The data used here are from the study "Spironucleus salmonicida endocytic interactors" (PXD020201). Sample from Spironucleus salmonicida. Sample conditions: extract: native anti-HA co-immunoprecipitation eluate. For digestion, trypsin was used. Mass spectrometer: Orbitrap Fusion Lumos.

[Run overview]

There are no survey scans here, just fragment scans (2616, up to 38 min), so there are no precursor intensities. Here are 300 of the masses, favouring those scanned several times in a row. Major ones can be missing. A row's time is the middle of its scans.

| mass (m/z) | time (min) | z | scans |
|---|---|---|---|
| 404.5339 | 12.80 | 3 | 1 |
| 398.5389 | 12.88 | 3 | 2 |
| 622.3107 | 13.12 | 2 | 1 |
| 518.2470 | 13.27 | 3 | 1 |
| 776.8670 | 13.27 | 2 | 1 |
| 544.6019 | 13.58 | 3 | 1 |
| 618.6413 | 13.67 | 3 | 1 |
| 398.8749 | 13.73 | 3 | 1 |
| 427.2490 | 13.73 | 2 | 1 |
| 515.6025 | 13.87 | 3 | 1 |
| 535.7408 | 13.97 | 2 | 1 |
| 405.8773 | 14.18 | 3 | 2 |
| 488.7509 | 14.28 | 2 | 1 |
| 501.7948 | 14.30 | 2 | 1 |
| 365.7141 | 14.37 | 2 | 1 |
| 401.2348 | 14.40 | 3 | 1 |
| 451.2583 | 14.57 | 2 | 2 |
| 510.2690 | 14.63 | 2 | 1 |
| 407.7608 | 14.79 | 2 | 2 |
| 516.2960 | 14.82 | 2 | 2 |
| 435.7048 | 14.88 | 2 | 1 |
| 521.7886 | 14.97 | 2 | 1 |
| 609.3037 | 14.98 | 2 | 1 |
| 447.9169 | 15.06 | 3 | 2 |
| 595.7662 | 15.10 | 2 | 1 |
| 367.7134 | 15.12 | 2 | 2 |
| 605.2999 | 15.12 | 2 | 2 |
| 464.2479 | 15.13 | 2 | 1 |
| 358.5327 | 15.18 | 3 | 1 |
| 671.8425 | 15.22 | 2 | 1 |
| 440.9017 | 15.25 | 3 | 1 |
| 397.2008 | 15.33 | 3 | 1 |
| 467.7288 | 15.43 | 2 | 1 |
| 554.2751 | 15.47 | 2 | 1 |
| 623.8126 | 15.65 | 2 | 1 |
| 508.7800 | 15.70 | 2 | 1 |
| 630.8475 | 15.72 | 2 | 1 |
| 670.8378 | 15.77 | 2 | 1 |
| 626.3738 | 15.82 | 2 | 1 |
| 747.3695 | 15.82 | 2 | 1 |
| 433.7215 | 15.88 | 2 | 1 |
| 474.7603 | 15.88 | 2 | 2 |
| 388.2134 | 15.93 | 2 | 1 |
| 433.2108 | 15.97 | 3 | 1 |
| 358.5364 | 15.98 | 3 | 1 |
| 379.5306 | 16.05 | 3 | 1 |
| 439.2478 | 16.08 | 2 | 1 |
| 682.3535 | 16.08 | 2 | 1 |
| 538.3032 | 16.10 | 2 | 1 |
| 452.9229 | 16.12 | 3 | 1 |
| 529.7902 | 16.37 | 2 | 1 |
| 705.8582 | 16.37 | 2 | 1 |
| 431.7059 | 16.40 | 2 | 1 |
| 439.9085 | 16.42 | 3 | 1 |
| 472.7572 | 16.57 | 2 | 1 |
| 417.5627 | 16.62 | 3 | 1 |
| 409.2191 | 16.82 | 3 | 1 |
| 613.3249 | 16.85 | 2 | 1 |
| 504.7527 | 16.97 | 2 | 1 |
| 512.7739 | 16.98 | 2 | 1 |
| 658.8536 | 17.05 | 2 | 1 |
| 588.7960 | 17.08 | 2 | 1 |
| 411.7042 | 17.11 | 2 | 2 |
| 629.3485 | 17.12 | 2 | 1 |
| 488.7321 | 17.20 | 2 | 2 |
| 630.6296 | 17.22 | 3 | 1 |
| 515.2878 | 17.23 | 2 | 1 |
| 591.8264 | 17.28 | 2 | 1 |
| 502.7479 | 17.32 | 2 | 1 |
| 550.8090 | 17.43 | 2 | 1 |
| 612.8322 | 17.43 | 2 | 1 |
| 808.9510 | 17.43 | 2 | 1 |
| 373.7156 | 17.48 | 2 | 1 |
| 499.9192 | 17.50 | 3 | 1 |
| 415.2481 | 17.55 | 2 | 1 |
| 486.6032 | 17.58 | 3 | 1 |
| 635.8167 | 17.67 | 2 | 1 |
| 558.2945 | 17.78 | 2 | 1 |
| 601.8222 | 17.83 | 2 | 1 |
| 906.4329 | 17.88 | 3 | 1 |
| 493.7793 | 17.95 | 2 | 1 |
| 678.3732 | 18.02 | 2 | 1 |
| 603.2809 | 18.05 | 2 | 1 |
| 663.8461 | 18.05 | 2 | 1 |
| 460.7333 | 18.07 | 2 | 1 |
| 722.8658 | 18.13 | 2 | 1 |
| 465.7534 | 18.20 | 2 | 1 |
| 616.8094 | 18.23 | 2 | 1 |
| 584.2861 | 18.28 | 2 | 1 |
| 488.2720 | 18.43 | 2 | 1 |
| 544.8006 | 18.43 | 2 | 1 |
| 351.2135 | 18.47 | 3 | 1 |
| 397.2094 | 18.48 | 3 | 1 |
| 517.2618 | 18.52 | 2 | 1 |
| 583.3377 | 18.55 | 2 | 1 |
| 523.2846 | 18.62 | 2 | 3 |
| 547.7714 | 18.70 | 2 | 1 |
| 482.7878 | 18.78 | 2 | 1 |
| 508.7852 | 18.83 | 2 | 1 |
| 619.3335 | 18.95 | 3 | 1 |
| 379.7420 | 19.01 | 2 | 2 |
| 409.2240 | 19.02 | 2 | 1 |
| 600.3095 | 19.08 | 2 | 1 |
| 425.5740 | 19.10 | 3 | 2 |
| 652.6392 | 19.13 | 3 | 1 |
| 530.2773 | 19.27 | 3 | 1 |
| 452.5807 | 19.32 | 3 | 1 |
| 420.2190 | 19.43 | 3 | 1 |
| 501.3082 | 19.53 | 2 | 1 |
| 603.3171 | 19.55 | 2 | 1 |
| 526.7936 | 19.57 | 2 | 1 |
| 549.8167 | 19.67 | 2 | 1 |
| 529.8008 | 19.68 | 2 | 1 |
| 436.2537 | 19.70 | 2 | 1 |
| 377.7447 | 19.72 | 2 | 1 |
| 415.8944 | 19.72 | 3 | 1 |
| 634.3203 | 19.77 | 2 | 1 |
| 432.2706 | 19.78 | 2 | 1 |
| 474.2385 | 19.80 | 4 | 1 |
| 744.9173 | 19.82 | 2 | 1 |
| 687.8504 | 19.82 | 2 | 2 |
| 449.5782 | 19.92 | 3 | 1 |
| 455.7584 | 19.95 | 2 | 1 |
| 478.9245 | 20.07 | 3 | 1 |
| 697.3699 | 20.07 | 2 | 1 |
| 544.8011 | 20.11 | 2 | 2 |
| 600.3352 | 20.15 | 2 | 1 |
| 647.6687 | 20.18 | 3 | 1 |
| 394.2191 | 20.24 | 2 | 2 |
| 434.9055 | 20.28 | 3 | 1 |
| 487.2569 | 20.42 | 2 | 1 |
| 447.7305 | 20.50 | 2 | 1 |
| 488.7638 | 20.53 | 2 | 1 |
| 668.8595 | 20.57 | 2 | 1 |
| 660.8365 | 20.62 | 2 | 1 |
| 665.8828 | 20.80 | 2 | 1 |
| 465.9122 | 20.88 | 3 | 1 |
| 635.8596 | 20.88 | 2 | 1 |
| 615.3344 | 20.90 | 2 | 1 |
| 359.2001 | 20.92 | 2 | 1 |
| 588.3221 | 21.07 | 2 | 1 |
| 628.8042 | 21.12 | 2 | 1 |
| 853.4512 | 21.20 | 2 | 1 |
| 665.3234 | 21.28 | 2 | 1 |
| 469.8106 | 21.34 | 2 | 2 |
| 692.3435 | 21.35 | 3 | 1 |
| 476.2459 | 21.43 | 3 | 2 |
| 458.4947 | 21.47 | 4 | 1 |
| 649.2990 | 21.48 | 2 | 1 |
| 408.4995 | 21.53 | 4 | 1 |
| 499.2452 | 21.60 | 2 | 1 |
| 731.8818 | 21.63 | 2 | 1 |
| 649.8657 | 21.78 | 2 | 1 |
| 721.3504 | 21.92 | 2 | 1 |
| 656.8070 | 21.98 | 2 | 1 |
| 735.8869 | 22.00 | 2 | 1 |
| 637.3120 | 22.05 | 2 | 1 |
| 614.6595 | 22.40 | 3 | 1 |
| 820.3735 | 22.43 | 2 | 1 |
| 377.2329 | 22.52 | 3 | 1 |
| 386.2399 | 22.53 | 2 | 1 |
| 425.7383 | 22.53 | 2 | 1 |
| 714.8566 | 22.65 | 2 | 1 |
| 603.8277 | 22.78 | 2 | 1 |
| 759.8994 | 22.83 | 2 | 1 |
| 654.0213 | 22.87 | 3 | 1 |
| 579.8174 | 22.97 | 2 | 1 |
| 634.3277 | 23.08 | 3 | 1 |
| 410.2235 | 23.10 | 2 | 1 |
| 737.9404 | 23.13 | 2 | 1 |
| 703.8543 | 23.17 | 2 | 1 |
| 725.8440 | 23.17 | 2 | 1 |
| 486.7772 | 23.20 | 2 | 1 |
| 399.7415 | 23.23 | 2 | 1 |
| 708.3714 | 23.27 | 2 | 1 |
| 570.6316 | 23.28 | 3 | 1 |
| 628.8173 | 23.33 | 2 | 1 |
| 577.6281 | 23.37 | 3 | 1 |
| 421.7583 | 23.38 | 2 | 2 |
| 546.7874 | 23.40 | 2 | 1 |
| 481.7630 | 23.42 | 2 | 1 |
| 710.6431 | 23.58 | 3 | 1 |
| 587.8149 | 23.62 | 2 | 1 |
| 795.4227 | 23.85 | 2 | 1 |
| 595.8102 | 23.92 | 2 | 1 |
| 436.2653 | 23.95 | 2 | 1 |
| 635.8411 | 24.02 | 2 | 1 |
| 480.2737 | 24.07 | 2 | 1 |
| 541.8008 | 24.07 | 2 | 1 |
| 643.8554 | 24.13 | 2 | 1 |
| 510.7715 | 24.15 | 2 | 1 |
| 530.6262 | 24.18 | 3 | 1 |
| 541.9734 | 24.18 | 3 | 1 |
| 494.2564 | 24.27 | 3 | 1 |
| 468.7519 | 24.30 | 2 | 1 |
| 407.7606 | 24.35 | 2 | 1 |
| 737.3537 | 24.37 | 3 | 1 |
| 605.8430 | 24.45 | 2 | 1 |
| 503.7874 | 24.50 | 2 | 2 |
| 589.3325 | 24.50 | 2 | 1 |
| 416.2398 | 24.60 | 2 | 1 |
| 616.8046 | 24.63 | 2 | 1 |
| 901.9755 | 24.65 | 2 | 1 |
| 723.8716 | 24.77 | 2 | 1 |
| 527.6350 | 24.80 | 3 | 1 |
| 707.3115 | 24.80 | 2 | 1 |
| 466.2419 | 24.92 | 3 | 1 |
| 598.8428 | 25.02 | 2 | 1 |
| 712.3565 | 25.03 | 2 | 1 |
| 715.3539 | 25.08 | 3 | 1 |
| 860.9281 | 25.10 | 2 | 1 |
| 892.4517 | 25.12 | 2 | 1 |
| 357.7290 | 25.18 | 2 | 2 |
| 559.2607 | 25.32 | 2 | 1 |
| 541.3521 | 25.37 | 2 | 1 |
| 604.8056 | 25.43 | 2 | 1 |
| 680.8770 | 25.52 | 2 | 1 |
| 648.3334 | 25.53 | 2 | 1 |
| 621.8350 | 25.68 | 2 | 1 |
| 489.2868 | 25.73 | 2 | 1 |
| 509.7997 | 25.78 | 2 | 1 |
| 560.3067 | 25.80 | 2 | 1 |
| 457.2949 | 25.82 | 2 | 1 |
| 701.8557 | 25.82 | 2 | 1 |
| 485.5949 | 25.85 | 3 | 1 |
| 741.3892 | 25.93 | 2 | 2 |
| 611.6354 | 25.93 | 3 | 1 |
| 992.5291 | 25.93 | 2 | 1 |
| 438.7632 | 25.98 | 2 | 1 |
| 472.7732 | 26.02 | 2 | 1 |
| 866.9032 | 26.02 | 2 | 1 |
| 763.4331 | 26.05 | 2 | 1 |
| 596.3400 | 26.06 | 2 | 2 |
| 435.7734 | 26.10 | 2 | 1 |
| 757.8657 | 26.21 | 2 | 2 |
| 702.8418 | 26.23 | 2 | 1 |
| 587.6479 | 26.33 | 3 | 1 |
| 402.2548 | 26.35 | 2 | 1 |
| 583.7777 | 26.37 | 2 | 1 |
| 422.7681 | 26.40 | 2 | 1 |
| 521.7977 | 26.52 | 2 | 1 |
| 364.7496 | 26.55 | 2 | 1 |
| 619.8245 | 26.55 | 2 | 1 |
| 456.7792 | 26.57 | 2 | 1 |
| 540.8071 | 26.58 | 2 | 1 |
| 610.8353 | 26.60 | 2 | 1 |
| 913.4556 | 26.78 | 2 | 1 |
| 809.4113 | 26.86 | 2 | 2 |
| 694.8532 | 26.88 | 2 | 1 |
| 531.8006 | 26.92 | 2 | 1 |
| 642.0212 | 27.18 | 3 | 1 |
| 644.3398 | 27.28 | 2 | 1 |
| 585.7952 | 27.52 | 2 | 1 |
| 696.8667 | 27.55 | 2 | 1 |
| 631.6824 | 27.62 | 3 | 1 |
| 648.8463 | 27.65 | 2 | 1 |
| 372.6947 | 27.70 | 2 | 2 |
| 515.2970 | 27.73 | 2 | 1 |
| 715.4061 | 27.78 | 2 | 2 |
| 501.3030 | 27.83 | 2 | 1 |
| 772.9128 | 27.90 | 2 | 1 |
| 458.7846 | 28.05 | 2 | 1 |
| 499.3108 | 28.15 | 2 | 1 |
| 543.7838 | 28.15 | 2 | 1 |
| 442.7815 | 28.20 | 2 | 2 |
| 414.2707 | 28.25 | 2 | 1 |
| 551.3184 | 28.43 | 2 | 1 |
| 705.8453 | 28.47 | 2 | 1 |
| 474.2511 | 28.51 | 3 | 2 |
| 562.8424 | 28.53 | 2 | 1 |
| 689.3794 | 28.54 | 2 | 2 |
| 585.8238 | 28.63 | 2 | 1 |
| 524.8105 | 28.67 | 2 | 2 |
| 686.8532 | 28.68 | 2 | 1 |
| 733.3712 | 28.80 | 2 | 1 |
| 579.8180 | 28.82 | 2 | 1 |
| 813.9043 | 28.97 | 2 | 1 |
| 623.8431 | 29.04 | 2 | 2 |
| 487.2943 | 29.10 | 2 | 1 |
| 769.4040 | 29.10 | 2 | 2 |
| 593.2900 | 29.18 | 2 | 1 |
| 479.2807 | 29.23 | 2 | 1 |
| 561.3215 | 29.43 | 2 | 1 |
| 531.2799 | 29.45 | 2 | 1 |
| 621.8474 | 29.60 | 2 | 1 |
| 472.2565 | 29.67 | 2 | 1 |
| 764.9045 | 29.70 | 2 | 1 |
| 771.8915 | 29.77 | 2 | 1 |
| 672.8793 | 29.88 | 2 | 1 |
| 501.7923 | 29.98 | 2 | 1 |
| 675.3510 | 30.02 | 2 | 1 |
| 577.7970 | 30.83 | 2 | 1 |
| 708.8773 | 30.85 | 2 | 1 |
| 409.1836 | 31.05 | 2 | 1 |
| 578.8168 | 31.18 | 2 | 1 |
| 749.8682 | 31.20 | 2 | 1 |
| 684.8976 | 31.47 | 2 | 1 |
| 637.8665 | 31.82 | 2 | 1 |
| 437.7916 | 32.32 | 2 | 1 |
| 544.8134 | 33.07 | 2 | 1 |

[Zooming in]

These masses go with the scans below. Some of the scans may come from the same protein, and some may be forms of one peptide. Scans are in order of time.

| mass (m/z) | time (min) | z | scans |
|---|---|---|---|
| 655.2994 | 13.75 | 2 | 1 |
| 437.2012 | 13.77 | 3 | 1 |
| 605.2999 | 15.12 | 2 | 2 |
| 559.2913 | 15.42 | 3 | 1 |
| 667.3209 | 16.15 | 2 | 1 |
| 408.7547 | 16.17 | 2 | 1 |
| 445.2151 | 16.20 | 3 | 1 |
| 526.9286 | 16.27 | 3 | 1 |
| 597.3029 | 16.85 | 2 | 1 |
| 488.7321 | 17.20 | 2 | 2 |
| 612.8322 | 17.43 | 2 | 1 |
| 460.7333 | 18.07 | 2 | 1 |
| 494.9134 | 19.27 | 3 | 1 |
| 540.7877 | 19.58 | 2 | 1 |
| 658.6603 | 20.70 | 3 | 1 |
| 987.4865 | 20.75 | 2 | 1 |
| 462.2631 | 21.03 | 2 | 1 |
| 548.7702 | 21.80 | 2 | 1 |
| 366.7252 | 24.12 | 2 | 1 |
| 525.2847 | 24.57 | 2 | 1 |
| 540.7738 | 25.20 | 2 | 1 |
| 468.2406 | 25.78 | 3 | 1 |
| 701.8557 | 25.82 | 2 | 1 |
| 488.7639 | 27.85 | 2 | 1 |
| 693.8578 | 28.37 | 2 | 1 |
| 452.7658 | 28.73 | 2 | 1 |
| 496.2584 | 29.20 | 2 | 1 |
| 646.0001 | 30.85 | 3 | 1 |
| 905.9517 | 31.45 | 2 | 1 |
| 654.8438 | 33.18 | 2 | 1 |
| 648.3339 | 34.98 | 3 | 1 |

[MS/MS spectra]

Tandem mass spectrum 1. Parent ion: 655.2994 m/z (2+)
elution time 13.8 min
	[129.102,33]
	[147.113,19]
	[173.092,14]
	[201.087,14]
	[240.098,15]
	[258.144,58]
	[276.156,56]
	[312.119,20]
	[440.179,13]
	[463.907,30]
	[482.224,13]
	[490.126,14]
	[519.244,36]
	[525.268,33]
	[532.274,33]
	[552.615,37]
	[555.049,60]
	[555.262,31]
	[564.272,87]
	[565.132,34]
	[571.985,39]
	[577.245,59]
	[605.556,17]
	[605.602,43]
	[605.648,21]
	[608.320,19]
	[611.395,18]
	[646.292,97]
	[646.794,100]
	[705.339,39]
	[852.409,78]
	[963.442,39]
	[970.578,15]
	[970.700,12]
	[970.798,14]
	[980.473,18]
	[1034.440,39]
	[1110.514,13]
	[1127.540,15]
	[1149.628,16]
Sequence: EAEQFKGEDEK [99%]
Source protein: Cytosolic HSP70 (SS50377_14414, V6LYF2)
Fragment ions: {"y1-18": 129.102, "y1": 147.113, "a2": 173.092, "b2": 201.087, "y2-18": 258.144, "y2": 276.156, "b3-18": 312.119, "b4-18": 440.179, "y8-17^2+": 482.224, "y9^2+": 555.262, "y5": 577.245, "parent-18^2+": 646.292, "parent-18^2+ isotope": 646.794, "y6": 705.339, "y7": 852.409, "y8-17": 963.442, "y8": 980.473, "b9": 1034.440}

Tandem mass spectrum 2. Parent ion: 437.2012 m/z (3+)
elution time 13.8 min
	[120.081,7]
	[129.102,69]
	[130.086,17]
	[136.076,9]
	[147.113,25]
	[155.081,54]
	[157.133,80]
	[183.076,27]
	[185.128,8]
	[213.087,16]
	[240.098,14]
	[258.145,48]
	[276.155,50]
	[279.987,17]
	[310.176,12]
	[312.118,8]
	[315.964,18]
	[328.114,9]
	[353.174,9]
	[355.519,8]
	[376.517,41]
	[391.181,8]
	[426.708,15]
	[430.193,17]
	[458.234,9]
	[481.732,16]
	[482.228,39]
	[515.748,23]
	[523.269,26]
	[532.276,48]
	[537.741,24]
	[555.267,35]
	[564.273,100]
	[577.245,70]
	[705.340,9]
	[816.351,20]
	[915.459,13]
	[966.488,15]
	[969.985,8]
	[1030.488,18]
Same neutral mass as scan 1, in a different charge state and at about the same time. Shared peaks include that scan's y1, y2, y5 and y6.
Sequence: EAEQFKGEDEK [99%]
Source protein: Cytosolic HSP70 (SS50377_14414, V6LYF2)
Fragment ions: {"Imm-F": 120.081, "y1-18": 129.102, "y1-17": 130.086, "y1": 147.113, "b2-18": 183.076, "y2-18": 258.145, "y2": 276.155, "b3-18": 312.118, "y6^2+": 353.174, "y3": 391.181, "y7^2+": 426.708, "int(KGED)": 430.193, "y8-18^2+": 481.732, "y8-17^2+": 482.228, "y5": 577.245, "y6": 705.340}

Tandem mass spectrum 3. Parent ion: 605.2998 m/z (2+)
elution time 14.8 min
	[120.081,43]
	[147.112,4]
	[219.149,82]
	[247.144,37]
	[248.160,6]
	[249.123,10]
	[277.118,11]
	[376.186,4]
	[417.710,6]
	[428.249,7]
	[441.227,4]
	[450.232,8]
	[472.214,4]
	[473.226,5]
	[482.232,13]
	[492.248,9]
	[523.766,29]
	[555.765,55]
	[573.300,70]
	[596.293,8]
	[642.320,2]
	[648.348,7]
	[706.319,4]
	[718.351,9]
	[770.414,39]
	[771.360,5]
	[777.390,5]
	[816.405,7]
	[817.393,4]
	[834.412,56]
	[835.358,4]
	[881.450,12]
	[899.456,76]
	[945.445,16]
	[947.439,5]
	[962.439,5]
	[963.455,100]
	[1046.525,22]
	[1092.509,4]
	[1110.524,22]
Sequence: VFEGERPM[+15.9949]TK [99%]
Source protein: Cytosolic HSP70 (SS50377_14414, V6LYF2)
Fragment ions: {"Imm-F": 120.081, "y1": 147.112, "a2": 219.149, "b2": 247.144, "y2": 248.160, "int(FE-28)": 249.123, "int(FE)": 277.118, "b3": 376.186, "y7^2+": 417.710, "y4-64": 428.249, "y8-64^2+": 450.232, "int(EGER)": 472.214, "y8-18^2+": 473.226, "y8^2+": 482.232, "y4": 492.248, "y9-64^2+": 523.766, "y9^2+": 555.765, "parent-64^2+": 573.300, "parent-18^2+": 596.293, "y5": 648.348, "b6": 718.351, "y7-64": 770.414, "y6": 777.390, "y7-18": 816.405, "y7-17": 817.393, "y7": 834.412, "y8-64": 899.456, "y8-18": 945.445, "b8": 962.439, "y8": 963.455, "y9-64": 1046.525, "y9-18": 1092.509, "y9": 1110.524}

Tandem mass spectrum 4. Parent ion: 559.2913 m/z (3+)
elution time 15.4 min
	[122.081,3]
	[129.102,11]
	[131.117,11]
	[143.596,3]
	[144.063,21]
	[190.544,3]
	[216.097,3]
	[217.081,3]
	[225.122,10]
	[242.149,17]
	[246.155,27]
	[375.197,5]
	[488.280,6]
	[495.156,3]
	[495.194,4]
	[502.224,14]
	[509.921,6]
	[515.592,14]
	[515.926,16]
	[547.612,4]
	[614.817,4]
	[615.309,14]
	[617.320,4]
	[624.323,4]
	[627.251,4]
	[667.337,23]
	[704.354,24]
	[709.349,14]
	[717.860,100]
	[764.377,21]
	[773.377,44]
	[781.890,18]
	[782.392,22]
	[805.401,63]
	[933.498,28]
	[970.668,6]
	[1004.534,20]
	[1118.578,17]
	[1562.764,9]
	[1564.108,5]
Sequence: IQTSQNAKTSELEAR [99%]
Source protein: Uncharacterized protein (SS50377_15020, V6LMR2)
Fragment ions: {"int(SQ)": 216.097, "int(SE)": 217.081, "b2-17": 225.122, "b2": 242.149, "y2": 246.155, "y3": 375.197, "y4": 488.280, "y11-18^2+": 614.817, "y11-17^2+": 615.309, "y5": 617.320, "y12^2+": 667.337, "y6": 704.354, "y13-17^2+": 709.349, "y13^2+": 717.860, "y14-17^2+": 773.377, "y14^2+": 781.890, "y14^2+ isotope": 782.392, "y7": 805.401, "y8": 933.498, "y9": 1004.534, "y10": 1118.578, "y14": 1562.764}

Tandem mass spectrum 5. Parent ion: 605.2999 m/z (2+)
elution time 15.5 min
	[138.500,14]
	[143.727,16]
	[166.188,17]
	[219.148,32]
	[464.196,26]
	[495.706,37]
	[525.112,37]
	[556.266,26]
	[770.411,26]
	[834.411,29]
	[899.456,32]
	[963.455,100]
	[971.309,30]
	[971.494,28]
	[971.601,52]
Sequence: VFEGERPM[+15.9949]TK [60%]
Source protein: Cytosolic HSP70 (SS50377_14414, V6LYF2), if the peptide is right
Fragment ions: {"a2": 219.148, "y7-64": 770.411, "y7": 834.411, "y8-64": 899.456, "y8": 963.455}

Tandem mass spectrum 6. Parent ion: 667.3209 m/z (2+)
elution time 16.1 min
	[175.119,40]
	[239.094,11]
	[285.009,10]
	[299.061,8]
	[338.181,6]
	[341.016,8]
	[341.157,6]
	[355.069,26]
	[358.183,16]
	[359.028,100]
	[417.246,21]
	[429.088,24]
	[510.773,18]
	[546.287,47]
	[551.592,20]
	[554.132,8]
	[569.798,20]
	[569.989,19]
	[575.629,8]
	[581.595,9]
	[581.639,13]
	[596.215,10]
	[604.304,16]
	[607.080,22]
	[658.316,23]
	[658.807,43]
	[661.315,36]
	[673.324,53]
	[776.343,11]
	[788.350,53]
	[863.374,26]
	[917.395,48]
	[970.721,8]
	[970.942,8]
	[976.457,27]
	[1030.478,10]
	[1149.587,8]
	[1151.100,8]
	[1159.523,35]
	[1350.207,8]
Sequence: SNRLSDDEIER [99%]
Source protein: Cytosolic HSP70 (SS50377_14414, V6LYF2)
Fragment ions: {"y1": 175.119, "b3-17": 341.157, "b3": 358.183, "y3": 417.246, "y4": 546.287, "parent-18^2+": 658.316, "parent-17^2+": 658.807, "y5": 661.315, "b6": 673.324, "y6": 776.343, "b7": 788.350, "y7": 863.374, "b8": 917.395, "y8": 976.457, "b9": 1030.478, "b10": 1159.523}

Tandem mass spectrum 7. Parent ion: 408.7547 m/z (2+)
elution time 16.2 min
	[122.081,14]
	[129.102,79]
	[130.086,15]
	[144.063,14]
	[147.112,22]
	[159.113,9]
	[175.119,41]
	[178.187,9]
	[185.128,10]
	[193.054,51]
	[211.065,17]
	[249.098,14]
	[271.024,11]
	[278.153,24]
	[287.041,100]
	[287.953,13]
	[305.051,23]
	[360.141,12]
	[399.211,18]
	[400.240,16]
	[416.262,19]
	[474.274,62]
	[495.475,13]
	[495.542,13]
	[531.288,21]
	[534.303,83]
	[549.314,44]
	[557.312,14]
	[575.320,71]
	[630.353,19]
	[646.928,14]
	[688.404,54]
Sequence: KITPVMK [95%]
Source protein: Uncharacterized protein (SS50377_25627, A0A9P8RW50)
Fragment ions: {"y1-18": 129.102, "y1-17": 130.086, "y1": 147.112, "y2": 278.153, "parent-17^2+": 400.240, "y4": 474.274, "y5-18": 557.312, "y5": 575.320, "y6": 688.404}

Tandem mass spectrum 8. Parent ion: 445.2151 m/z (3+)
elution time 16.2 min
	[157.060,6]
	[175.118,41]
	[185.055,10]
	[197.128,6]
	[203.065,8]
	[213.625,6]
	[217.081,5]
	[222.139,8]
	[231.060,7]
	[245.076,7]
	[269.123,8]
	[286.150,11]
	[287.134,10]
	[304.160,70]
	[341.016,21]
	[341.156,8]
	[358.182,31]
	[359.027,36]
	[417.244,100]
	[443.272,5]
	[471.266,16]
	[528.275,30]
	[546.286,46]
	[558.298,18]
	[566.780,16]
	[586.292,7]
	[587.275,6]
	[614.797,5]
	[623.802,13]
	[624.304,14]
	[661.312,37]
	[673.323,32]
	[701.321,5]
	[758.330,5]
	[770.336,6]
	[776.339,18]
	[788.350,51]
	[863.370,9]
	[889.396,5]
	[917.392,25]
Same neutral mass as scan 6, at another charge and at about the same time. Recurring here: that scan's b7, b8, y1, y3, y4, y5, y6 and y7.
Sequence: SNRLSDDEIER [99%]
Source protein: Cytosolic HSP70 (SS50377_14414, V6LYF2)
Fragment ions: {"y1": 175.118, "b2-17": 185.055, "int(SD)": 203.065, "int(DE-28)": 217.081, "int(DD)": 231.060, "int(DE)": 245.076, "y2-18": 286.150, "y2-17": 287.134, "y2": 304.160, "b3-17": 341.156, "b3": 358.182, "y3": 417.244, "a4": 443.272, "b4": 471.266, "y4-18": 528.275, "y4": 546.286, "b5": 558.298, "y9^2+": 566.780, "y10-18^2+": 614.797, "y10^2+": 623.802, "y10^2+ isotope": 624.304, "y5": 661.312, "b6": 673.323, "y6-18": 758.330, "b7-18": 770.336, "y6": 776.339, "b7": 788.350, "y7": 863.370, "a8": 889.396, "b8": 917.392}

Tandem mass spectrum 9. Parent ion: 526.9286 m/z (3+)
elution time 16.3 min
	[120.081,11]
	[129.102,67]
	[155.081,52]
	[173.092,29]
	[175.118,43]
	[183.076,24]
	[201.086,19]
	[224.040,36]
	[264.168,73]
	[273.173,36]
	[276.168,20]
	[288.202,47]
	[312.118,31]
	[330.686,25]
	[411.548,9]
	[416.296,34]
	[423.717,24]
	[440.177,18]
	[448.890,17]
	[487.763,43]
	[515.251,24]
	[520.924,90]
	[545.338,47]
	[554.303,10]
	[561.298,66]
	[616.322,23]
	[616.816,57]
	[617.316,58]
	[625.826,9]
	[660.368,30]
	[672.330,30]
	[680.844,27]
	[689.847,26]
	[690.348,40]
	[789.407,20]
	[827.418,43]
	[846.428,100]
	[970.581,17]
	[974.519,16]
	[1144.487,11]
Against scan 1, the neutral mass is about 269.18 Da heavier. The peaks in common include that scan's b2. Moved by the same mass, divided by the ion's charge: scan 1's y1 to 416.296 (y3 here), y2 to 545.338 (y4 here), y5 to 846.428 (y7 here), y6 to 974.519 (y8 here), y9^2+ to 689.847 (y11^2+ here).
Sequence: EAEQFKGEDEKIR [99%]
Source protein: Cytosolic HSP70 (SS50377_14414, V6LYF2)
Fragment ions: {"Imm-F": 120.081, "a2": 173.092, "y1": 175.118, "b2-18": 183.076, "b2": 201.086, "y4-18^2+": 264.168, "y4^2+": 273.173, "int(FK)": 276.168, "y2": 288.202, "b3-18": 312.118, "y5^2+": 330.686, "y3": 416.296, "y7^2+": 423.717, "b4-18": 440.177, "y8^2+": 487.763, "parent-18^3+": 520.924, "y4": 545.338, "y9^2+": 561.298, "y10-18^2+": 616.322, "y10-17^2+": 616.816, "y10-17^2+ isotope": 617.316, "y5": 660.368, "y11-18^2+": 680.844, "y11^2+": 689.847, "y11^2+ isotope": 690.348, "y6": 789.407, "y7": 846.428, "y8": 974.519}

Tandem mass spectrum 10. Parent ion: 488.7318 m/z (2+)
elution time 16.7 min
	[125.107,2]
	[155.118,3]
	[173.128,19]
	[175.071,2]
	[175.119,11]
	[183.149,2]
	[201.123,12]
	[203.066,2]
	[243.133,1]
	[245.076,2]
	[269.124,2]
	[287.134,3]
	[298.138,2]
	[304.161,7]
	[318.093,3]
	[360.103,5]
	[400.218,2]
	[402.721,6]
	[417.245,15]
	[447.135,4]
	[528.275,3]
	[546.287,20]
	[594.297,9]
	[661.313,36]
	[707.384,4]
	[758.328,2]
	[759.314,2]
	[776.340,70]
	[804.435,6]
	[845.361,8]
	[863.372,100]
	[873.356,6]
Compared with scan 8, the neutral mass is about 357.17 Da lighter. The peaks in common include scan 8's y1, y2, y3, y4, y5, y6 and y7. Shifted by that mass: scan 8's b5 to 201.123 (b2 here).
Sequence: LSDDEIER [99%]
Source protein: Cytosolic HSP70 (SS50377_14414, V6LYF2)
Fragment ions: {"a2": 173.128, "int(SD-28)": 175.071, "y1": 175.119, "b2": 201.123, "int(SD)": 203.066, "int(EI)": 243.133, "int(DE)": 245.076, "y2-17": 287.134, "b3-18": 298.138, "y2": 304.161, "int(SDD)": 318.093, "int(DDE)": 360.103, "y3-17": 400.218, "y3": 417.245, "int(SDDE)": 447.135, "y4-18": 528.275, "y4": 546.287, "y5": 661.313, "y6-18": 758.328, "y6-17": 759.314, "y6": 776.340, "y7-18": 845.361, "y7": 863.372}

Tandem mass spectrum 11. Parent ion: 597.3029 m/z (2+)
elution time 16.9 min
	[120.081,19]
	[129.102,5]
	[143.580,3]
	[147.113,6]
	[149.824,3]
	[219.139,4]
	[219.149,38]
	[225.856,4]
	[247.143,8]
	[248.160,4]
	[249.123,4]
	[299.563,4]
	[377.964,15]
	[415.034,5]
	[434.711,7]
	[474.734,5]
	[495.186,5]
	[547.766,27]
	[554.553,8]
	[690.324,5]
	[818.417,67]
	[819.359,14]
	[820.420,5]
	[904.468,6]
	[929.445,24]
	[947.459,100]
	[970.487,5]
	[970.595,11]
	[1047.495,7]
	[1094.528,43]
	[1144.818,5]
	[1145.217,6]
Against scan 3, this peptide measures about 15.99 Da lighter. Shared peaks include scan 3's b2, y1 and y2. Moved by the same mass, divided by the ion's charge: scan 3's y7 to 818.417, y8 to 947.459, y9 to 1094.528, y9^2+ to 547.766.
Sequence: VFEGERPMTK [99%]
Source protein: Cytosolic HSP70 (SS50377_14414, V6LYF2)
Fragment ions: {"Imm-F": 120.081, "y1-18": 129.102, "y1": 147.113, "a2": 219.149, "b2": 247.143, "y2": 248.160, "y9^2+": 547.766, "y7": 818.417, "y8-18": 929.445, "y8": 947.459, "b9": 1047.495, "y9": 1094.528}

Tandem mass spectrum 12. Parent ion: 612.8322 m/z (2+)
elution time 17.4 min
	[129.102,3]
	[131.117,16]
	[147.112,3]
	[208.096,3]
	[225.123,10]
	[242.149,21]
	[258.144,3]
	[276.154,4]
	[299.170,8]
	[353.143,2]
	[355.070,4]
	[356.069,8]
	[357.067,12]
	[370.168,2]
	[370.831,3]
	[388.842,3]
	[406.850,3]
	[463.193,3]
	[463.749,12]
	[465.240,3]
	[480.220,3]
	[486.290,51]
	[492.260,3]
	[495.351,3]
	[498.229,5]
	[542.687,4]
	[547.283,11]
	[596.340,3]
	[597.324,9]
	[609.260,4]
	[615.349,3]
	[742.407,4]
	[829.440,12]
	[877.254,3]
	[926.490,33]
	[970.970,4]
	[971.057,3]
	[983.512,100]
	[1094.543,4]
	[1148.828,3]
Sequence: LQGPSQQPLEK [99%]
Source protein: Uncharacterized protein (SS50377_15020, V6LMR2)
Fragment ions: {"y1-18": 129.102, "y1": 147.112, "b2-17": 225.123, "b2": 242.149, "y2-18": 258.144, "y2": 276.154, "b3": 299.170, "int(QGPS)": 370.168, "y8^2+": 463.749, "b5-18": 465.240, "y4": 486.290, "y9^2+": 492.260, "y10-18^2+": 547.283, "y5-18": 596.340, "y5-17": 597.324, "y6": 742.407, "y7": 829.440, "y8": 926.490, "y9": 983.512, "y10-17": 1094.543}

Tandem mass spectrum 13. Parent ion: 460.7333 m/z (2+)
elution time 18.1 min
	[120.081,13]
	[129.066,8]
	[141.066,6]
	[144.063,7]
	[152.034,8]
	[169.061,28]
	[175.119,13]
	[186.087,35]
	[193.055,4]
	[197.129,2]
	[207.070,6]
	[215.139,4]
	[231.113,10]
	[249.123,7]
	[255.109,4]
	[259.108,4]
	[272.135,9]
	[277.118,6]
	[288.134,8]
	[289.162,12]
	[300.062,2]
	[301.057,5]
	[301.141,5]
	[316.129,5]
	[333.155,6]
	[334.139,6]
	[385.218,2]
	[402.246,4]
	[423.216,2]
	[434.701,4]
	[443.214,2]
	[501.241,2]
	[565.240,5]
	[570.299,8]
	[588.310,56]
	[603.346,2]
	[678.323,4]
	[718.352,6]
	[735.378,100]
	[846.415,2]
Sequence: GQFEGINR [99%]
Source protein: Calponin homology domain-containing protein (SS50377_13691, V6LZN1)
Fragment ions: {"Imm-F": 120.081, "b2-17": 169.061, "y1": 175.119, "b2": 186.087, "int(FE-28)": 249.123, "int(FE-18)": 259.108, "y2-17": 272.135, "int(FE)": 277.118, "y2": 289.162, "b3-17": 316.129, "b3": 333.155, "int(FEG)": 334.139, "y3-17": 385.218, "y3": 402.246, "y7-18^2+": 423.216, "y5-18": 570.299, "y5": 588.310, "y6-17": 718.352, "y6": 735.378, "y7-17": 846.415}

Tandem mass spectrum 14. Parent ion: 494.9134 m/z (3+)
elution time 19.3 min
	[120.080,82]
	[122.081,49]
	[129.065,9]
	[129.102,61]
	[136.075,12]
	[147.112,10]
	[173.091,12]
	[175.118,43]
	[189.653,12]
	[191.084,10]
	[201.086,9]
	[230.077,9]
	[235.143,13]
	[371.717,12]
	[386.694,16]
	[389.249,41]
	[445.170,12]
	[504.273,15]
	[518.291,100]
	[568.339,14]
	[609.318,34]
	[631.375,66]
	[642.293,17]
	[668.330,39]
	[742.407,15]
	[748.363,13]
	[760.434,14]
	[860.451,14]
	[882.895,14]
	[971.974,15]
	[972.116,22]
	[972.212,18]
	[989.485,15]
Sequence: FSMKEQDLTQQK [90%]
Source protein: Uncharacterized protein (SS50377_18750, V6LB92)
Fragment ions: {"Imm-F": 120.080, "y1-18": 129.102, "y1": 147.112, "y4": 504.273, "y11^2+": 668.330, "y7": 860.451, "y8": 989.485}

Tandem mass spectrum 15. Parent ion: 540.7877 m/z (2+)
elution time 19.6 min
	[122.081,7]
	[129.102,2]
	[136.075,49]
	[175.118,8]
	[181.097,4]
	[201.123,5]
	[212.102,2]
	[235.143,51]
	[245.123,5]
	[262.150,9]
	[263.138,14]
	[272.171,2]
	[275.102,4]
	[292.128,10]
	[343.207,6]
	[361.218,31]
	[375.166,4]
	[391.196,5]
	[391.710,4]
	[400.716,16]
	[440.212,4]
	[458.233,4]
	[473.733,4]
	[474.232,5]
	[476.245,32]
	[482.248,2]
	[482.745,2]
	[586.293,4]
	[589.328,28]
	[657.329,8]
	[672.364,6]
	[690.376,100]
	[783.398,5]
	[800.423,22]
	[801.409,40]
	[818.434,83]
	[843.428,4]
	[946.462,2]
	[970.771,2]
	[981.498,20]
Sequence: VYQTIDVSR [99%]
Source protein: Calponin homology domain-containing protein (SS50377_13691, V6LZN1)
Fragment ions: {"Imm-Y": 136.075, "y1": 175.118, "a2": 235.143, "y2-17": 245.123, "y2": 262.150, "b2": 263.138, "int(YQ)": 292.128, "y3-18": 343.207, "y3": 361.218, "b3": 391.196, "y7-18^2+": 400.716, "y4-18": 458.233, "b4-18": 474.232, "y4": 476.245, "y8-18^2+": 482.248, "y8-18^2+ isotope": 482.745, "y5": 589.328, "y6-18": 672.364, "y6": 690.376, "y7-18": 800.423, "b7-18": 801.409, "y7": 818.434, "y8": 981.498}

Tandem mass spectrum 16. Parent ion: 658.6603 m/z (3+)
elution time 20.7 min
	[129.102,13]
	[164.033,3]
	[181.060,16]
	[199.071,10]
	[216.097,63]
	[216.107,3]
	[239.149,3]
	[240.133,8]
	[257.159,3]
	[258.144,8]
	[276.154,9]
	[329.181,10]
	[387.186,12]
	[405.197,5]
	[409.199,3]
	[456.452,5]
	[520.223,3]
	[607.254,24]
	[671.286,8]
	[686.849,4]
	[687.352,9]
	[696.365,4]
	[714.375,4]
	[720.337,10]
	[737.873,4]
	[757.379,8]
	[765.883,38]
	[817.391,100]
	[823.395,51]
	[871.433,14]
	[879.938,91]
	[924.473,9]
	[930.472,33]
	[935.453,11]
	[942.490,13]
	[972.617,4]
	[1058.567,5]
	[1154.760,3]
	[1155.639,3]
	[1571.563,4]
Sequence: SQLDGTGEQKLPISDEEK [99%]
Source protein: Cytosolic HSP70 (SS50377_14414, V6LYF2)
Fragment ions: {"y1-18": 129.102, "b2-17": 199.071, "b2": 216.097, "int(QK)": 257.159, "y2-18": 258.144, "y2": 276.154, "b3": 329.181, "y3-18": 387.186, "y3": 405.197, "y7^2+": 409.199, "y4": 520.223, "y5": 607.254, "int(PISDEE)": 671.286, "y12^2+": 686.849, "y6": 720.337, "y14^2+": 765.883, "y7": 817.391, "y15^2+": 823.395, "y16^2+": 879.938, "y8": 930.472, "y17-17^2+": 935.453, "y9": 1058.567}

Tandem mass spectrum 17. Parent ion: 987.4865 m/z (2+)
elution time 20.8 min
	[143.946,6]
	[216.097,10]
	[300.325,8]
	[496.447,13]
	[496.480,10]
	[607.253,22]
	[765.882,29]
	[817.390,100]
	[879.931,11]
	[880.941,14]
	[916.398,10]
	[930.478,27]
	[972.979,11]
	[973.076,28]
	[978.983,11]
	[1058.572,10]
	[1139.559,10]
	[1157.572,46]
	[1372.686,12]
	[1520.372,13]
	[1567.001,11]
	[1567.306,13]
Same neutral mass as scan 16, at another charge and at about the same time. The peaks in common include scan 16's b2, y5, y7, y8, y9, y14^2+ and y16^2+.
Sequence: SQLDGTGEQKLPISDEEK [90%]
Source protein: Cytosolic HSP70 (SS50377_14414, V6LYF2)
Fragment ions: {"b2": 216.097, "y5": 607.253, "y14^2+": 765.882, "y7": 817.390, "y16^2+": 879.931, "b9": 916.398, "y8": 930.478, "parent-17^2+": 978.983, "y9": 1058.572, "b11-18": 1139.559, "b11": 1157.572, "y12": 1372.686}

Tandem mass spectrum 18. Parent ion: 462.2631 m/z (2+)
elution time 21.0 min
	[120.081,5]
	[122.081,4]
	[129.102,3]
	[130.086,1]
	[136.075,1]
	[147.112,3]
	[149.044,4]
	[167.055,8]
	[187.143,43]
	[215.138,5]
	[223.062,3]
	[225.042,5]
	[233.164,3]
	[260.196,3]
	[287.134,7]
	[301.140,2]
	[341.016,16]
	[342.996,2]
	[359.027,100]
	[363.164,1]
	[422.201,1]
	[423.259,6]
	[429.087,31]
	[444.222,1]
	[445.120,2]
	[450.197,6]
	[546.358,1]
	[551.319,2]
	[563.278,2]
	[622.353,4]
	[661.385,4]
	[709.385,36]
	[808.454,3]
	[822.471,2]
Sequence: TLSAQYLK [99%]
Source protein: Uncharacterized protein (SS50377_17242, V6LEX6)
Fragment ions: {"y1-18": 129.102, "y1-17": 130.086, "Imm-Y": 136.075, "y1": 147.112, "a2": 187.143, "b2": 215.138, "y2": 260.196, "int(SAQ)": 287.134, "int(AQY)": 363.164, "y3": 423.259, "int(SAQY)": 450.197, "y4": 551.319, "y5": 622.353, "y6": 709.385, "y7": 822.471}

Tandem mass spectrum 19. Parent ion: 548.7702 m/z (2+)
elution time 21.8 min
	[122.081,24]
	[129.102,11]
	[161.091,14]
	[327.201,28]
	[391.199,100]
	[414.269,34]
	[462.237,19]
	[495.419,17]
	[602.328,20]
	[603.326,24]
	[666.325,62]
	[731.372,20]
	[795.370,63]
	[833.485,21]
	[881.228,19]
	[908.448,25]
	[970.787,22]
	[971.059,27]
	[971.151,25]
Sequence: STLEGFAPM[+15.9949]K [99%]
Source protein: Ribosome biogenesis protein BMS1/TSR1 C-terminal domain-containing protein (SS50377_17687, V6LG78)
Fragment ions: {"y1-18": 129.102, "a2": 161.091, "y3-64": 327.201, "y3": 391.199, "y4": 462.237, "y6-64": 602.328, "y6": 666.325, "y7-64": 731.372, "y7": 795.370, "y8": 908.448}

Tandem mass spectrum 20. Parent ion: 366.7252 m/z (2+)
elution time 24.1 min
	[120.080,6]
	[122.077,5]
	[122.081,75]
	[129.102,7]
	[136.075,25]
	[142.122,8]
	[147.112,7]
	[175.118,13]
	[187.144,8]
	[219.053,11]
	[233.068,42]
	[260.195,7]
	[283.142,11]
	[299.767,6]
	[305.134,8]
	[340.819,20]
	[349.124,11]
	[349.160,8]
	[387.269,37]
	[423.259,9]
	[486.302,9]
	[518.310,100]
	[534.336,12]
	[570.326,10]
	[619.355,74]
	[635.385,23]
Sequence: no reliable match

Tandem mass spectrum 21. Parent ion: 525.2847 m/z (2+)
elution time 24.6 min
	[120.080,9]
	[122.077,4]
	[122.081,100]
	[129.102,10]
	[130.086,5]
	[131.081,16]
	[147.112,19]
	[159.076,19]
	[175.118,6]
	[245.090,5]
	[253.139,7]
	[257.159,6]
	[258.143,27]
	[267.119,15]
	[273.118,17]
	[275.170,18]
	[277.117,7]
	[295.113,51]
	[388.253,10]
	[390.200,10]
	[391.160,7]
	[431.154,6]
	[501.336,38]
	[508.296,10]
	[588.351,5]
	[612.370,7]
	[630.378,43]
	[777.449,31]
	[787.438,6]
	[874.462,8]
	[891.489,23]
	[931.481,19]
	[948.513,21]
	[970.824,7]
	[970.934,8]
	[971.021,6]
Sequence: TGNFELLQK [99%]
Source protein: Uncharacterized protein (SS50377_17242, V6LEX6)
Fragment ions: {"Imm-F": 120.080, "y1-18": 129.102, "y1-17": 130.086, "a2": 131.081, "y1": 147.112, "b2": 159.076, "y2-18": 257.159, "y2-17": 258.143, "b3": 273.118, "y2": 275.170, "int(FE)": 277.117, "y3": 388.253, "int(FEL)": 390.200, "int(NFE)": 391.160, "y4": 501.336, "y5-18": 612.370, "y5": 630.378, "y6": 777.449, "y7-17": 874.462, "y7": 891.489, "y8-17": 931.481, "y8": 948.513}

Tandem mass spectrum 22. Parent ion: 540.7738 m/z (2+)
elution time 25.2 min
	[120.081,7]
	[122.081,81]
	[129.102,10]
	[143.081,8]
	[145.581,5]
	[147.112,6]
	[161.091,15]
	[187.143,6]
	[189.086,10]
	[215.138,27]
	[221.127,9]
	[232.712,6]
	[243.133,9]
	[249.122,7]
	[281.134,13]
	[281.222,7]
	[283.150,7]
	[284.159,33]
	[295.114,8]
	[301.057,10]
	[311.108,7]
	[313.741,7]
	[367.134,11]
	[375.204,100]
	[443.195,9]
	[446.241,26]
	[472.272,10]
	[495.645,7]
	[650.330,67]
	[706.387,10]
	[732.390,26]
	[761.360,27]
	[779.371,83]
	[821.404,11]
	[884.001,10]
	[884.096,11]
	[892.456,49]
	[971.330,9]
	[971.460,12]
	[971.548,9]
Against scan 19, the neutral mass is about 15.99 Da lighter. Shifted by that mass: scan 19's y3 to 375.204, y4 to 446.241, y6 to 650.330, y7 to 779.371, y8 to 892.456.
Sequence: STLEGFAPMK [99%]
Source protein: Ribosome biogenesis protein BMS1/TSR1 C-terminal domain-containing protein (SS50377_17687, V6LG78)
Fragment ions: {"Imm-F": 120.081, "y1-18": 129.102, "y1": 147.112, "a2": 161.091, "int(TL-28)": 187.143, "b2": 189.086, "int(TL)": 215.138, "int(LE)": 243.133, "b3-18": 284.159, "y3": 375.204, "y4": 446.241, "y6": 650.330, "y7-18": 761.360, "y7": 779.371, "y8": 892.456}

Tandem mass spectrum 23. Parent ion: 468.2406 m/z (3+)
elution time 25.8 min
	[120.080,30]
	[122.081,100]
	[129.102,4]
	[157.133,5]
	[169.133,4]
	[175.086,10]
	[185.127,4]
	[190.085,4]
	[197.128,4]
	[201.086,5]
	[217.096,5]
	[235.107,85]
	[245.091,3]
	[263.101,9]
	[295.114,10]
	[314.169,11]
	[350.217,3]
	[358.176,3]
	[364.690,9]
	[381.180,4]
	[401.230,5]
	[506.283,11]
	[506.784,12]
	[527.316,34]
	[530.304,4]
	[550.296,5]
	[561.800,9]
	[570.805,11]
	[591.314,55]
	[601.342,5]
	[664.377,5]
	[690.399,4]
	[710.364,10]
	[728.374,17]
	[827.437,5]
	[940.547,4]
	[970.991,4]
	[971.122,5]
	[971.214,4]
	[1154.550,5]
Sequence: DFEAIVHPIM[+15.9949]SK [99%]
Source protein: Cytosolic HSP70 (SS50377_14414, V6LYF2)
Fragment ions: {"Imm-F": 120.080, "y1-18": 129.102, "int(AI-28)": 157.133, "int(AI)": 185.127, "int(EA)": 201.086, "a2": 235.107, "b2-18": 245.091, "b2": 263.101, "int(EAI)": 314.169, "int(IVH)": 350.217, "int(PIM[+15.9949])": 358.176, "y6^2+": 364.690, "y3": 381.180, "y9^2+": 506.283, "y9^2+ isotope": 506.784, "y5-64": 527.316, "y10-18^2+": 561.800, "y10^2+": 570.805, "y5": 591.314, "y6-64": 664.377, "y6-18": 710.364, "y6": 728.374, "y7": 827.437}

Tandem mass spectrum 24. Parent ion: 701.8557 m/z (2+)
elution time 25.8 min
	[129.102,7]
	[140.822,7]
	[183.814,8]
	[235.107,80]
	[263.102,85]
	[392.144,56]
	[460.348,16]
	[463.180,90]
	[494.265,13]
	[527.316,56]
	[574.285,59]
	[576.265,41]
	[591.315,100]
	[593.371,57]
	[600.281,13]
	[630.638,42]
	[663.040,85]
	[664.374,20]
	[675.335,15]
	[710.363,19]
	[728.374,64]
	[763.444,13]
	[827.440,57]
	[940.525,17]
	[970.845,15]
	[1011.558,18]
Same neutral mass as scan 23, at another charge and at about the same time. Shared peaks include scan 23's b2, y5, y6 and y7.
Sequence: DFEAIVHPIM[+15.9949]SK [99%]
Source protein: Cytosolic HSP70 (SS50377_14414, V6LYF2)
Fragment ions: {"y1-18": 129.102, "a2": 235.107, "b2": 263.102, "b3": 392.144, "b4": 463.180, "y4": 494.265, "y5-64": 527.316, "y5-17": 574.285, "b5": 576.265, "y5": 591.315, "y6-64": 664.374, "b6": 675.335, "y6-18": 710.363, "y6": 728.374, "y7-64": 763.444, "y7": 827.440, "y8": 940.525, "y9": 1011.558}

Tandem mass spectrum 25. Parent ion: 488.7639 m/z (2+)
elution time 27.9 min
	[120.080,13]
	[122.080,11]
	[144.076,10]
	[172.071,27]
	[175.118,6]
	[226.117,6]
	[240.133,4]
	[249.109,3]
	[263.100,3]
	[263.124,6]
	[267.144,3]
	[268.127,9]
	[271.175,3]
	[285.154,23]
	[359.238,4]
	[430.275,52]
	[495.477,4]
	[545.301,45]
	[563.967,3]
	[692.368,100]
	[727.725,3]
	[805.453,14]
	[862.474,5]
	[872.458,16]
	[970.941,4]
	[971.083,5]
Sequence: NGLFDAALR [99%]
Source protein: Uncharacterized protein (SS50377_17242, V6LEX6)
Fragment ions: {"Imm-F": 120.080, "a2": 144.076, "b2": 172.071, "y1": 175.118, "int(FD)": 263.100, "b3-18": 267.144, "b3-17": 268.127, "y2-17": 271.175, "b3": 285.154, "y3": 359.238, "y4": 430.275, "y5": 545.301, "y6": 692.368, "y7": 805.453, "y8": 862.474}

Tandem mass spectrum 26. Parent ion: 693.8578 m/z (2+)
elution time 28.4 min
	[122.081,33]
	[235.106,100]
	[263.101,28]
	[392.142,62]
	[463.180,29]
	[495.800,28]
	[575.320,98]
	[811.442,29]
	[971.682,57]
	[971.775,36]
Compared with scan 24, this peptide measures about 16.00 Da lighter. Shared peaks include that scan's b2, b3 and b4. Shifted by that mass: that scan's y5 to 575.320, y7 to 811.442.
Sequence: DFEAIVHPIMSK [90%]
Source protein: Cytosolic HSP70 (SS50377_14414, V6LYF2)
Fragment ions: {"a2": 235.106, "b2": 263.101, "b3": 392.142, "b4": 463.180, "y5": 575.320, "y7": 811.442}

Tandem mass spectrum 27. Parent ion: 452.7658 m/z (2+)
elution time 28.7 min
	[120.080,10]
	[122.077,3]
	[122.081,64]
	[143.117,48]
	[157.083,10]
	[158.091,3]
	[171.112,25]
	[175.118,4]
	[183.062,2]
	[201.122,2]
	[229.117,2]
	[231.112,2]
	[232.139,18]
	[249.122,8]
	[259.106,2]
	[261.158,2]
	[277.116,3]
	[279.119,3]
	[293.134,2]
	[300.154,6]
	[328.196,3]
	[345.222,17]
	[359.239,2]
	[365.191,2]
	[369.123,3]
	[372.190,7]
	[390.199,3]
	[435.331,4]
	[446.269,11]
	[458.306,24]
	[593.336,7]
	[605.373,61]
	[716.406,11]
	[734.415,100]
Sequence: AVEFLLGR [99%]
Source protein: Uncharacterized protein (SS50377_17242, V6LEX6)
Fragment ions: {"Imm-F": 120.080, "a2": 143.117, "y1-17": 158.091, "b2": 171.112, "y1": 175.118, "int(VE-28)": 201.122, "int(VE)": 229.117, "y2": 232.139, "int(EF-28)": 249.122, "int(EF-18)": 259.106, "int(FL)": 261.158, "int(EF)": 277.116, "b3": 300.154, "y3-17": 328.196, "y3": 345.222, "int(EFL-18)": 372.190, "int(EFL)": 390.199, "y4": 458.306, "y5": 605.373, "y6-18": 716.406, "y6": 734.415}

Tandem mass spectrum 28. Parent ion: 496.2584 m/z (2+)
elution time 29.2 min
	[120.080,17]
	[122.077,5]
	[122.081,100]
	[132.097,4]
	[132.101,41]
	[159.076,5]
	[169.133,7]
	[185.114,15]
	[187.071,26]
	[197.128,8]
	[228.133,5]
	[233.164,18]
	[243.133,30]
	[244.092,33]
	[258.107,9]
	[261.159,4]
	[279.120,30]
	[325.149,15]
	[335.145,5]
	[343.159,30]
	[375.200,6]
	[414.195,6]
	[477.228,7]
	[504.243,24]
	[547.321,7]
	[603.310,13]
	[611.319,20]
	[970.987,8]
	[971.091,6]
Sequence: FINEVAGEL [99%]
Source protein: Calponin homology domain-containing protein (SS50377_13691, V6LZN1)
Fragment ions: {"Imm-F": 120.080, "y1": 132.101, "int(VAG)": 228.133, "a2": 233.164, "y2-18": 243.133, "int(AGE)": 258.107, "b2": 261.159, "int(NEV-18)": 325.149, "int(NEV)": 343.159, "b3": 375.200, "int(NEVA)": 414.195, "b4": 504.243, "b5": 603.310}

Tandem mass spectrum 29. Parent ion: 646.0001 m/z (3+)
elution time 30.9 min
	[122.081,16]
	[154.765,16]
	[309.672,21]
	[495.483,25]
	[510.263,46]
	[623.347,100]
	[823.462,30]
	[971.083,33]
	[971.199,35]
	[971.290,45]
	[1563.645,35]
Sequence: AGQQSRNELESLLFSTR [60%]
Source protein: Cytosolic HSP70 (SS50377_14414, V6LYF2), if the peptide is right
Fragment ions: {"y4": 510.263, "y5": 623.347, "y7": 823.462}

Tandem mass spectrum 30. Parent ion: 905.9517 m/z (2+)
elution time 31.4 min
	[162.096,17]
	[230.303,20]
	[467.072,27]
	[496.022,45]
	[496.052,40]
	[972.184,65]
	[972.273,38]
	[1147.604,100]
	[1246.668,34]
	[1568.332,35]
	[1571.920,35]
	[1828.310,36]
Sequence: SGDSAFVTDANTPFLIR [60%]
Source protein: FACT complex subunit (SS50377_19018, V6LCC3), if the peptide is right
Fragment ions: {"y10": 1147.604, "y11": 1246.668}

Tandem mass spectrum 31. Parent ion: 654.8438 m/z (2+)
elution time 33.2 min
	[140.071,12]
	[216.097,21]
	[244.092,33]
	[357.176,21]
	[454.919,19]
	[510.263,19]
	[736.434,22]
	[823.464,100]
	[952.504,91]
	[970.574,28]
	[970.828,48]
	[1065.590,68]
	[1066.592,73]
Sequence: NELESLLFSTR [99%]
Source protein: Cytosolic HSP70 (SS50377_14414, V6LYF2)
Fragment ions: {"a2": 216.097, "b2": 244.092, "b3": 357.176, "y4": 510.263, "y6": 736.434, "y7": 823.464, "y8": 952.504, "y9": 1065.590, "y9 isotope": 1066.592}

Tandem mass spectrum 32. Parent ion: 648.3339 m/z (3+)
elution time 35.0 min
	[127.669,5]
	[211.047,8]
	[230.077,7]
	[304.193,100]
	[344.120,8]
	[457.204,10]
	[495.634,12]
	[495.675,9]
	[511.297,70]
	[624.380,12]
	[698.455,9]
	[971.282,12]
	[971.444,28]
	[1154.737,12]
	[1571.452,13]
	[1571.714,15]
Sequence: DNNLLGTFDLTDIPAAPR [90%]
Source protein: Cytosolic HSP70 (SS50377_14414, V6LYF2)
Fragment ions: {"b2": 230.077, "b3": 344.120, "b4": 457.204, "y5": 511.297, "y6": 624.380}

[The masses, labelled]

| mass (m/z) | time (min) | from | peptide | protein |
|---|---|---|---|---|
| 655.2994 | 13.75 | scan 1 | EAEQFKGEDEK | Cytosolic HSP70 (V6LYF2) |
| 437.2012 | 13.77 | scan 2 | EAEQFKGEDEK | Cytosolic HSP70 (V6LYF2) |
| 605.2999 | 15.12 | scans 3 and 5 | VFEGERPM[+15.9949]TK | Cytosolic HSP70 (V6LYF2) |
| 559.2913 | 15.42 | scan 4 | IQTSQNAKTSELEAR | Uncharacterized protein (V6LMR2) |
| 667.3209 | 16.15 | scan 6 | SNRLSDDEIER | Cytosolic HSP70 (V6LYF2) |
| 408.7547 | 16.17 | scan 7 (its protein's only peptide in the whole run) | KITPVMK | Uncharacterized protein (A0A9P8RW50) (rests on one peptide) |
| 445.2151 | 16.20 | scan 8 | SNRLSDDEIER | Cytosolic HSP70 (V6LYF2) |
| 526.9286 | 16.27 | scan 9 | EAEQFKGEDEKIR | Cytosolic HSP70 (V6LYF2) |
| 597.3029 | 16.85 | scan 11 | VFEGERPMTK | Cytosolic HSP70 (V6LYF2) |
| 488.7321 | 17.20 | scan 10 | LSDDEIER | Cytosolic HSP70 (V6LYF2) |
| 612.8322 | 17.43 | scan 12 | LQGPSQQPLEK | Uncharacterized protein (V6LMR2) |
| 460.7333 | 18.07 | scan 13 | GQFEGINR | Calponin homology domain-containing protein (V6LZN1) |
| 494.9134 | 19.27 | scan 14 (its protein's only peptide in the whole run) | FSMKEQDLTQQK | Uncharacterized protein (V6LB92) (rests on one peptide) |
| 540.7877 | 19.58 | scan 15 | VYQTIDVSR | Calponin homology domain-containing protein (V6LZN1) |
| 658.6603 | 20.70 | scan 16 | SQLDGTGEQKLPISDEEK | Cytosolic HSP70 (V6LYF2) |
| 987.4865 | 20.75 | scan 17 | SQLDGTGEQKLPISDEEK | Cytosolic HSP70 (V6LYF2) |
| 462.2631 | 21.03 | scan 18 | TLSAQYLK | Uncharacterized protein (V6LEX6) |
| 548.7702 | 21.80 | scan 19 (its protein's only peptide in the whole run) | STLEGFAPM[+15.9949]K | Ribosome biogenesis protein BMS1/TSR1 C-terminal domain-containing protein (V6LG78) (rests on one peptide) |
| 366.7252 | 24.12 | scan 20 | unlabelled | - |
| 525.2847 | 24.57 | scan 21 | TGNFELLQK | Uncharacterized protein (V6LEX6) |
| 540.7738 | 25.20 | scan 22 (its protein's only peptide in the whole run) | STLEGFAPMK | Ribosome biogenesis protein BMS1/TSR1 C-terminal domain-containing protein (V6LG78) (rests on one peptide) |
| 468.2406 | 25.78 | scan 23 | DFEAIVHPIM[+15.9949]SK | Cytosolic HSP70 (V6LYF2) |
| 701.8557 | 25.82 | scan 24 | DFEAIVHPIM[+15.9949]SK | Cytosolic HSP70 (V6LYF2) |
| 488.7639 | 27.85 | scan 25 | NGLFDAALR | Uncharacterized protein (V6LEX6) |
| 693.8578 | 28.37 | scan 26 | DFEAIVHPIMSK | Cytosolic HSP70 (V6LYF2) |
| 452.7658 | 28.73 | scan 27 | AVEFLLGR | Uncharacterized protein (V6LEX6) |
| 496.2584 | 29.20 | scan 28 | FINEVAGEL | Calponin homology domain-containing protein (V6LZN1) |
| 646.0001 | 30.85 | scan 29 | AGQQSRNELESLLFSTR (uncertain) | Cytosolic HSP70 (V6LYF2), if the peptide is right |
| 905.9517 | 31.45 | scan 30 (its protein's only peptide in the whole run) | SGDSAFVTDANTPFLIR (uncertain) | FACT complex subunit (V6LCC3), if the peptide is right (rests on one peptide) |
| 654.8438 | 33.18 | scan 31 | NELESLLFSTR | Cytosolic HSP70 (V6LYF2) |
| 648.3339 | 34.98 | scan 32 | DNNLLGTFDLTDIPAAPR | Cytosolic HSP70 (V6LYF2) |

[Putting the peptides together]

- Scans 1, 2, 3, 6, 8, 9, 10, 11, 16, 17, 23, 24, 26, 31 and 32: 9 peptides of Cytosolic HSP70 (SS50377_14414, V6LYF2). These scans cover residues 447-474, 513-523, 527-539, 546-574 and 605-616 of its 807 residues. Scans 5 and 29 may belong here too.
- Scans 4 and 12: 2 peptides of Uncharacterized protein (SS50377_15020, V6LMR2). These scans cover residues 414-428 and 437-447 of its 551 residues.
- Scans 13, 15 and 28: 3 peptides of Calponin homology domain-containing protein (SS50377_13691, V6LZN1). These scans cover residues 142-150, 765-772 and 816-824 of its 824 residues.
- Scans 18, 21, 25 and 27: 4 peptides of Uncharacterized protein (SS50377_17242, V6LEX6). These scans cover residues 317-333, 382-390 and 472-479 of its 808 residues.